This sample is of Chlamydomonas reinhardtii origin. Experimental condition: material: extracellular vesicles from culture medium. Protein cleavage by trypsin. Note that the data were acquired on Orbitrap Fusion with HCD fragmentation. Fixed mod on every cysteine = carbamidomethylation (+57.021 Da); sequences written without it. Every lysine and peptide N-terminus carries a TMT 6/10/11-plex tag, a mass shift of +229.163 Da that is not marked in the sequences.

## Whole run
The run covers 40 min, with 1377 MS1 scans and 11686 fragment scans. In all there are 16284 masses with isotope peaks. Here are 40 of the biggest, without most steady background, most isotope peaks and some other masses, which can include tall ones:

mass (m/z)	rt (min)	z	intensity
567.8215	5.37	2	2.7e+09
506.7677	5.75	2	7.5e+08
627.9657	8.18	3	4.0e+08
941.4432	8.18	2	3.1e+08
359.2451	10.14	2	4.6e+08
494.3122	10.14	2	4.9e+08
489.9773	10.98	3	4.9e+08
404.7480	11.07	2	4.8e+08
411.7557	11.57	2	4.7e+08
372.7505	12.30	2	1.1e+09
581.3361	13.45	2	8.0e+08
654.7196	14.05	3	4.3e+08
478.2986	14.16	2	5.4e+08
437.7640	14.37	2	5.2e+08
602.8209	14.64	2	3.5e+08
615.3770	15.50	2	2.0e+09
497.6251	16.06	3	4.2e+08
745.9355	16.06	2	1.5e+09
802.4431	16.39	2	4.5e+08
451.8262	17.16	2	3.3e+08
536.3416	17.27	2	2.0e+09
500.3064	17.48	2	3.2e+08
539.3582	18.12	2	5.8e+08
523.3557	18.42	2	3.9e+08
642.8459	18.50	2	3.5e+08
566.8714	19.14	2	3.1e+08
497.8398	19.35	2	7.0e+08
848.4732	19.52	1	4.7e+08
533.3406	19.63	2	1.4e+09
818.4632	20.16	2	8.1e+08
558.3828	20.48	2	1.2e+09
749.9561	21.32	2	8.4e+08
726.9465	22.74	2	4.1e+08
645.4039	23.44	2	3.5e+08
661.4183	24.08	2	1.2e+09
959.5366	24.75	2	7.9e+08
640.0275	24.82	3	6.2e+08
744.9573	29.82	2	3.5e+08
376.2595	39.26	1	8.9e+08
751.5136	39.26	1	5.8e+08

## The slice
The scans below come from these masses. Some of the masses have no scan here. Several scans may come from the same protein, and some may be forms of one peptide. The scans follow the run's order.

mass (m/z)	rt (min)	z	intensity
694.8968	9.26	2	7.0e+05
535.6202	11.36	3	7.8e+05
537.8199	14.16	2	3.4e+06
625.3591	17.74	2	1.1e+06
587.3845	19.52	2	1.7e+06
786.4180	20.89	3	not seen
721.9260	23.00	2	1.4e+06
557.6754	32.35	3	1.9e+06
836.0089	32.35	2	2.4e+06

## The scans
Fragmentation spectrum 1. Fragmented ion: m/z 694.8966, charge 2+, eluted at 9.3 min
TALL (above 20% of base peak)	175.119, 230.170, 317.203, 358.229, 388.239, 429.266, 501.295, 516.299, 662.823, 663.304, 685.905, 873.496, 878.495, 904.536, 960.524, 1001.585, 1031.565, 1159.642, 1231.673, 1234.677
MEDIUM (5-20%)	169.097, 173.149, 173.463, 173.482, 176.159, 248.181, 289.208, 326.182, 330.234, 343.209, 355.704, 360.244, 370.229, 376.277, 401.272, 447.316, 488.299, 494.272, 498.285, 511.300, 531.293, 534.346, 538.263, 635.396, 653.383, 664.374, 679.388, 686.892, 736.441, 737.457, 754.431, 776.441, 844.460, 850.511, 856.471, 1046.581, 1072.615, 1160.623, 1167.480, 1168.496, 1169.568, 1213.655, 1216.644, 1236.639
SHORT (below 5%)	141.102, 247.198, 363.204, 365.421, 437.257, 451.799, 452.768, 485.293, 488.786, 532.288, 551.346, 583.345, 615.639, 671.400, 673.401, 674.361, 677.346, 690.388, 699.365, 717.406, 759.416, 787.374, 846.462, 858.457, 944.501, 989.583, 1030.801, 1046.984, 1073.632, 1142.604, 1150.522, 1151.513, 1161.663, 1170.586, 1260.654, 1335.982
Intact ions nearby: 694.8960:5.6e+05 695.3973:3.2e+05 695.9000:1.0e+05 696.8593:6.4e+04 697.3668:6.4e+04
Assignment: QASPPPAPAPAR [high]
Protein: Protein kinase domain-containing protein (CHLRE_12g517000v5, A0A2K3D3T4)
Peak assignments: 175.119 [y1], 230.170 [whole tag], 326.182 [y3-NH3], 330.234 [a1], 343.209 [y3], 358.229 [b1], 363.204 [internal-PPPA], 401.272 [a2], 429.266 [b2], 488.299 [a3], 494.272 [y5-NH3], 498.285 [b3-H2O], 511.300 [y5], 516.299 [b3], 531.293 [internal-PPPAPA], 679.388 [y7], 759.416 [y8-NH3], 776.441 [y8], 856.471 [y9-NH3], 873.496 [y9], 878.495 [b7], 960.524 [y10], 1031.565 [y11], 1046.581 [b9]

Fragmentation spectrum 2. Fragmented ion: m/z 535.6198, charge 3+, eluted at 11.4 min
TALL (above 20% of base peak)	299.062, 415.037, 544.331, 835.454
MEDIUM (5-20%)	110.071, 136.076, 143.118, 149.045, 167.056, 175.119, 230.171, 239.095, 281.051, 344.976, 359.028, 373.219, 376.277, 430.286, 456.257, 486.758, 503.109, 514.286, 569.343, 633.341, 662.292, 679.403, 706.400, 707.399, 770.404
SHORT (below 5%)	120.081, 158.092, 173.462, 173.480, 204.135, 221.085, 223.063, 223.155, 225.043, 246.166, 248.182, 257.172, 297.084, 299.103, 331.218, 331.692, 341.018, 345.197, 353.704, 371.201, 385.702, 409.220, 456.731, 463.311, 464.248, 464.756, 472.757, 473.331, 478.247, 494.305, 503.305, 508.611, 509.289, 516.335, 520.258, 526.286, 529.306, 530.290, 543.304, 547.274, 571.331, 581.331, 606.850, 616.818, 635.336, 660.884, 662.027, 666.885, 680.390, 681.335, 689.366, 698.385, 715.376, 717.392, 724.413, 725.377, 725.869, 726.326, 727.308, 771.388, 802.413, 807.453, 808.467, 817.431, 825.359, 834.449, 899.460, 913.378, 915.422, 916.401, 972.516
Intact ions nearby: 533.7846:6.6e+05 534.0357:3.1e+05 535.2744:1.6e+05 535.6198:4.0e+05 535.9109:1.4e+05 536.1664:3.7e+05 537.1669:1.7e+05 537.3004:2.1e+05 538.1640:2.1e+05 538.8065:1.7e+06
Assignment: TVNYQHIM[+15.9949]PTR [high]
Protein: 60S ribosomal protein L27 (CHLRE_17g701650v5, A8IQC1)
Peak assignments: 110.071 [imm(H)], 136.076 [imm(Y)], 158.092 [y1-NH3], 175.119 [y1], 230.171 [whole tag], 331.218 [b1], 353.704 [y6-CH4SO^2+], 373.219 [y3], 385.702 [y6^2+], 430.286 [b2], 456.257 [y4-CH4SO], 478.247 [b6-NH3^2+], 486.758 [b6^2+], 514.286 [p-CH4SO^3+], 516.335 [a3], 520.258 [y4], 543.304 [b7^2+], 544.331 [b3], 569.343 [y5-CH4SO], 616.818 [b8^2+], 633.341 [y5], 679.403 [a4], 706.400 [y6-CH4SO], 707.399 [b4], 770.404 [y6], 807.453 [a5], 817.431 [b5-H2O], 835.454 [b5], 972.516 [b6]

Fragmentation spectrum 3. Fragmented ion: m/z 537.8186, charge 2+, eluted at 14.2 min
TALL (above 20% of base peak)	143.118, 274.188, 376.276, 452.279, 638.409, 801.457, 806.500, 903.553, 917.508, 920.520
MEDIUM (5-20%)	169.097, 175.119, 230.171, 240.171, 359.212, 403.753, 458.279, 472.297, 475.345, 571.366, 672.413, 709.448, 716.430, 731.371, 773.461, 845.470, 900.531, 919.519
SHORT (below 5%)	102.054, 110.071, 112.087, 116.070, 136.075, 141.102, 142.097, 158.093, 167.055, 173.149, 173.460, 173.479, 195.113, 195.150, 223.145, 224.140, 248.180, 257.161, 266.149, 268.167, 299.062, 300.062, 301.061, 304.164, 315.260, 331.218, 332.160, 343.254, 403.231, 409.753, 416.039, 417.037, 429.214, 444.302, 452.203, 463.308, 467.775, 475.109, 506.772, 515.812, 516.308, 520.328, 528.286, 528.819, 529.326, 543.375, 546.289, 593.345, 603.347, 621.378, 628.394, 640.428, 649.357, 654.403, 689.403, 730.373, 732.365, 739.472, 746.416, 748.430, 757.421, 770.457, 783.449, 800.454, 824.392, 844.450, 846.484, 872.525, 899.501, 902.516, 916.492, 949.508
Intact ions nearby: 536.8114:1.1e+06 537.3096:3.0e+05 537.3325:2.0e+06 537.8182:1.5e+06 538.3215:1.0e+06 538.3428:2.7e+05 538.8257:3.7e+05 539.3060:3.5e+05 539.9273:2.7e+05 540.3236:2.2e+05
Assignment: ELVTEVR [fairly high]
Protein: VHS domain-containing protein (CHLRE_13g585100v5, A0A2K3D0P9)
Peak assignments: 102.054 [imm(E)], 112.087 [imm(R-NH3)], 158.093 [y1-NH3], 175.119 [y1], 230.171 [whole tag], 257.161 [y2-NH3], 274.188 [y2], 331.218 [a1], 359.212 [b1], 403.231 [y3], 444.302 [a2], 472.297 [b2], 528.819 [p-H2O^2+], 543.375 [a3], 571.366 [b3], 603.347 [y5], 654.403 [b4-H2O], 672.413 [b4], 716.430 [y6], 773.461 [a5], 783.449 [b5-H2O], 801.457 [b5], 872.525 [a6], 900.531 [b6]

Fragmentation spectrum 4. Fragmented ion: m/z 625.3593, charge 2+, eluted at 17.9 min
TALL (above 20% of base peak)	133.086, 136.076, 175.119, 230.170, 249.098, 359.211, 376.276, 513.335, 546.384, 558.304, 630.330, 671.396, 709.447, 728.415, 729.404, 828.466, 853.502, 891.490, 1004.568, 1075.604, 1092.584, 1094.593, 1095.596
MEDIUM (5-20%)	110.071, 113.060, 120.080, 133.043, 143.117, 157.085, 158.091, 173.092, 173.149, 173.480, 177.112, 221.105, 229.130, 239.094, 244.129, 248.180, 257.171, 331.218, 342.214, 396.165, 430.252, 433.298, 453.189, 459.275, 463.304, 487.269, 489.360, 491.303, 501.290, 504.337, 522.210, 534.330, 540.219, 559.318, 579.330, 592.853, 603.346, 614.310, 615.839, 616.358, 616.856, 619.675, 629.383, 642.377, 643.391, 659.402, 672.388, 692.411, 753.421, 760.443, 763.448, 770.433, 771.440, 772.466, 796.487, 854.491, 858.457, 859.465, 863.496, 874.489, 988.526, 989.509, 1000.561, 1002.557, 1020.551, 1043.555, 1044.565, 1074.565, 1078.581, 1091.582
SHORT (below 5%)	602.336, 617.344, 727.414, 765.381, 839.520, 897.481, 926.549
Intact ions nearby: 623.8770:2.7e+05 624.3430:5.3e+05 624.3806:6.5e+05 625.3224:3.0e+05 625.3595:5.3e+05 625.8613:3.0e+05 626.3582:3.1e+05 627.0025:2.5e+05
Assignment: EQAIGYLAR [high]
Protein: Flagellar radial spoke protein 3 (RSP3, P12759)
Peak assignments: 136.076 [imm(Y)], 158.091 [y1-NH3], 175.119 [y1], 229.130 [y2-NH3], 230.170 [whole tag], 331.218 [a1], 342.214 [y3-NH3], 359.211 [b1], 459.275 [a2], 487.269 [b2], 558.304 [b3], 579.330 [y5], 616.358 [p-H2O^2+], 616.856 [p-NH3^2+], 671.396 [b4], 692.411 [y6], 728.415 [b5], 763.448 [y7], 874.489 [y8-NH3], 891.490 [b6], 1004.568 [b7], 1075.604 [b8]

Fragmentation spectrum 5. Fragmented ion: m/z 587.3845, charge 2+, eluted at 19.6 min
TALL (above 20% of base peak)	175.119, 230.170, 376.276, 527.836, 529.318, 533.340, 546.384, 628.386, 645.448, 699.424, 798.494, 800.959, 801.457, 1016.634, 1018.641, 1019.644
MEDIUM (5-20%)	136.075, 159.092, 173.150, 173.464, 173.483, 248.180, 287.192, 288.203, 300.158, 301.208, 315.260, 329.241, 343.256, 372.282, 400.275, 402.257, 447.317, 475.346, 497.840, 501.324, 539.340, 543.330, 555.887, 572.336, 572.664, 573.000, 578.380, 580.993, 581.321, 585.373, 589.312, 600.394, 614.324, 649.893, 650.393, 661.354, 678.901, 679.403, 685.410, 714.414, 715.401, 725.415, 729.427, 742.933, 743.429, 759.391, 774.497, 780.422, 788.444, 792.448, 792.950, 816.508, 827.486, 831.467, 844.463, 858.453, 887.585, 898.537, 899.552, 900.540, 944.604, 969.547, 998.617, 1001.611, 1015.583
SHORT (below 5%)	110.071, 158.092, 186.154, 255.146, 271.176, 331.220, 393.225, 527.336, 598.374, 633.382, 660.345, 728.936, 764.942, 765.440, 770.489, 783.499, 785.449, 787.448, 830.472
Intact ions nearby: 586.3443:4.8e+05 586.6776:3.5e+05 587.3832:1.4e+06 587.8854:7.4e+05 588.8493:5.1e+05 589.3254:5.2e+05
Assignment: GLEVAVK [fairly high]
Protein: Protein kinase domain-containing protein (CHLRE_12g517000v5, A0A2K3D3T4)
Peak assignments: 230.170 [whole tag], 287.192 [b1], 300.158 [internal-EVA], 372.282 [a2], 376.276 [y1], 400.275 [b2], 475.346 [y2], 501.324 [a3], 529.318 [b3], 546.384 [y3], 578.380 [p-H2O^2+], 600.394 [a4], 628.386 [b4], 645.448 [y4], 699.424 [b5], 774.497 [y5], 798.494 [b6], 887.585 [y6]

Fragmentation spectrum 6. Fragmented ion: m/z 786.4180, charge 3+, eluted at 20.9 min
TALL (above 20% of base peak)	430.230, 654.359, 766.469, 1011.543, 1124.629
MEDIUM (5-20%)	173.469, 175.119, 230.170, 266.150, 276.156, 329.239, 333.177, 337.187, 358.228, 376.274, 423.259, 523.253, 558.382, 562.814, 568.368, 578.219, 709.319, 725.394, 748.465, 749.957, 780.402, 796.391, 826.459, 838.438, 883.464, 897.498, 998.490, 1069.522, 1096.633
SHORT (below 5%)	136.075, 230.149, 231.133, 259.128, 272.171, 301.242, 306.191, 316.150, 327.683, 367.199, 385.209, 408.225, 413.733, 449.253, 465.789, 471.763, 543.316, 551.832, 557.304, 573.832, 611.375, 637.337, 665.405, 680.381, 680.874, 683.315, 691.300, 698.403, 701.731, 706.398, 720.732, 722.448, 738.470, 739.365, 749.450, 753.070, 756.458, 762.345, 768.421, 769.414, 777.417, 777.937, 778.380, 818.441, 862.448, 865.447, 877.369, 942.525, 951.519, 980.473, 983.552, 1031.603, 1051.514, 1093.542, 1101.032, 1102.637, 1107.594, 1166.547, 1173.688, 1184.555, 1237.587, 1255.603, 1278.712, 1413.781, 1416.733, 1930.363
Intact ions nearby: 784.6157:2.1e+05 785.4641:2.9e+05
Assignment: QPLPTPPAAADADGTAPPAVDR [high]
Protein: Uncharacterized protein (CHLRE_09g397200v5, A0A2K3DD34)
Peak assignments: 175.119 [y1], 230.170 [whole tag], 266.150 [internal-PPA], 327.683 [y6^2+], 337.187 [internal-PPAA], 358.228 [b1], 367.199 [internal-TPPA], 408.225 [internal-PPAAA], 523.253 [internal-PPAAAD], 557.304 [y5], 568.368 [b3], 637.337 [y6-NH3], 654.359 [y6], 725.394 [y7], 738.470 [a5], 748.465 [b5-H2O], 749.450 [b5-NH3], 766.469 [b5], 780.402 [p-H2O^3+], 796.391 [y17^2+], 865.447 [y9-H2O], 883.464 [y9], 980.473 [y10-H2O], 998.490 [y10], 1031.603 [b8], 1051.514 [y11-H2O], 1069.522 [y11], 1102.637 [b9], 1166.547 [y12-H2O], 1173.688 [b10], 1184.555 [y12], 1237.587 [y13-H2O], 1255.603 [y13]

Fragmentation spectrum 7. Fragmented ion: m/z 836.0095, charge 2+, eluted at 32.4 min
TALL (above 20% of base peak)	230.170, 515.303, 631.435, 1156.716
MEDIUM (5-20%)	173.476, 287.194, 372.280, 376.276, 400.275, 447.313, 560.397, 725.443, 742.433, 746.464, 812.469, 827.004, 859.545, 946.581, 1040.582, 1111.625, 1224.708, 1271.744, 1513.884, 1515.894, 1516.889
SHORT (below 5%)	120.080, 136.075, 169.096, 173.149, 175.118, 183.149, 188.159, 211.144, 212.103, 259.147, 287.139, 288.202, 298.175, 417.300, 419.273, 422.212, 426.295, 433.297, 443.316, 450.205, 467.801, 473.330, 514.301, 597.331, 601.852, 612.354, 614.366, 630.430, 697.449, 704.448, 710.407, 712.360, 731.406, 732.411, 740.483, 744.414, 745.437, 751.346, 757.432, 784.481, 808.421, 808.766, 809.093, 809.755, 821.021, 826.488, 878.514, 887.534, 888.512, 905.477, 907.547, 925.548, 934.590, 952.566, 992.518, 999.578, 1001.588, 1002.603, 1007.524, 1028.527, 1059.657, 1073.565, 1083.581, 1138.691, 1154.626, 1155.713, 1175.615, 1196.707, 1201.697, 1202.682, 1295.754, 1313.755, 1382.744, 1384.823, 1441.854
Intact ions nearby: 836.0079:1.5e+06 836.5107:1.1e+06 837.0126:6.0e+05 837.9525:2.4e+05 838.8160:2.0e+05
Assignment: GIDPISLDALAK [high]
Protein: Uncharacterized protein (CHLRE_09g397200v5, A0A2K3DD34)
Peak assignments: 183.149 [internal-PI-CO], 211.144 [internal-PI], 230.170 [whole tag], 287.194 [b1], 298.175 [internal-PIS], 372.280 [a2], 376.276 [y1], 400.275 [b2], 447.313 [y2], 515.303 [b3], 560.397 [y3], 612.354 [b4], 631.435 [y4], 697.449 [a5], 725.443 [b5], 746.464 [y5], 784.481 [a6], 812.469 [b6], 827.004 [p-H2O^2+], 859.545 [y6], 907.547 [b7-H2O], 925.548 [b7], 946.581 [y7], 1040.582 [b8], 1059.657 [y8], 1111.625 [b9], 1138.691 [y9-H2O], 1156.716 [y9], 1196.707 [a10], 1224.708 [b10], 1271.744 [y10], 1295.754 [b11], 1384.823 [y11]

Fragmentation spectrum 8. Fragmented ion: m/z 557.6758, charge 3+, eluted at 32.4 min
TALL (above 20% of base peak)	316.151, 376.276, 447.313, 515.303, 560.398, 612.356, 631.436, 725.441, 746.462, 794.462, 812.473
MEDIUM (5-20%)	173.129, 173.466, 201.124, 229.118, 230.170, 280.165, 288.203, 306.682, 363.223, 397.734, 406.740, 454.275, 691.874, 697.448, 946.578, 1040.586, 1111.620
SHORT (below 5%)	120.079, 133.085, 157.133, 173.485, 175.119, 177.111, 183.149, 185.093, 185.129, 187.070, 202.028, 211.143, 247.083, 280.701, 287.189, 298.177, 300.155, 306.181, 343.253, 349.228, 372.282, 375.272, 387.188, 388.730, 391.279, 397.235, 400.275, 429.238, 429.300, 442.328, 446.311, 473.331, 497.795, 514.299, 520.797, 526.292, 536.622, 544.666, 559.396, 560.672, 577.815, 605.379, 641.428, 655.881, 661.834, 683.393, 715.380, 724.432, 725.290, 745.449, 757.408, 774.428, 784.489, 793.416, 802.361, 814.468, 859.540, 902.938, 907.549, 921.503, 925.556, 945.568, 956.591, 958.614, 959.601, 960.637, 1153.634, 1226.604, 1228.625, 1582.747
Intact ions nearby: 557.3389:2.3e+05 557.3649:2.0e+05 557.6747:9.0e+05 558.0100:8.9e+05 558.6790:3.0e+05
The same neutral mass as scan 7, in a different charge state and at about the same time. Recurring here: scan 7's b9, y1, y2, y3, y4, y5, y6 and y7.
Assignment: GIDPISLDALAK [high]
Protein: Uncharacterized protein (CHLRE_09g397200v5, A0A2K3DD34)
Peak assignments: 157.133 [internal-AL-CO], 173.129 [internal-IS-CO], 183.149 [internal-PI-CO], 185.129 [internal-AL], 187.070 [internal-DA], 201.124 [internal-IS], 211.143 [internal-PI], 229.118 [internal-ID], 230.170 [whole tag], 280.165 [internal-PIS-H2O], 280.701 [y3^2+], 287.189 [b1], 298.177 [internal-PIS], 300.155 [internal-LDA], 316.151 [internal-SLD], 372.282 [a2], 376.276 [y1], 387.188 [internal-SLDA], 400.275 [b2], 429.238 [internal-ISLD], 429.300 [y2-H2O], 447.313 [y2], 515.303 [b3], 560.398 [y3], 612.356 [b4], 631.436 [y4], 697.448 [a5], 725.441 [b5], 746.462 [y5], 794.462 [b6-H2O], 812.473 [b6], 859.540 [y6], 907.549 [b7-H2O], 925.556 [b7], 946.578 [y7], 1040.586 [b8], 1111.620 [b9]

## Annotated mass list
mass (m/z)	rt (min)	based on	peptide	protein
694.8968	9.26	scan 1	QASPPPAPAPAR	Protein kinase domain-containing protein (A0A2K3D3T4)
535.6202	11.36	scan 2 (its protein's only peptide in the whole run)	TVNYQHIM[+15.9949]PTR	60S ribosomal protein L27 (A8IQC1) (rests on one peptide)
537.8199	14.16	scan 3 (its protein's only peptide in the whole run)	ELVTEVR	VHS domain-containing protein (A0A2K3D0P9) (rests on one peptide)
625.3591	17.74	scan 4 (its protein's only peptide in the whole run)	EQAIGYLAR	RSP3 (rests on one peptide)
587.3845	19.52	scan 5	GLEVAVK	Protein kinase domain-containing protein (A0A2K3D3T4)
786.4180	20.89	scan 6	QPLPTPPAAADADGTAPPAVDR	Uncharacterized protein (A0A2K3DD34)
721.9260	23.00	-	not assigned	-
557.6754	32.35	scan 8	GIDPISLDALAK	Uncharacterized protein (A0A2K3DD34)
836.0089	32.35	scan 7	GIDPISLDALAK	Uncharacterized protein (A0A2K3DD34)

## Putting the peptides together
- Scans 1 and 5: 2 peptides of Protein kinase domain-containing protein (CHLRE_12g517000v5, A0A2K3D3T4). These scans cover residues 828-834 and 923-934 of its 1230 residues.
- Scans 6, 7 and 8: 2 peptides of Uncharacterized protein (CHLRE_09g397200v5, A0A2K3DD34). These scans cover residues 139-160 and 312-323 of its 547 residues.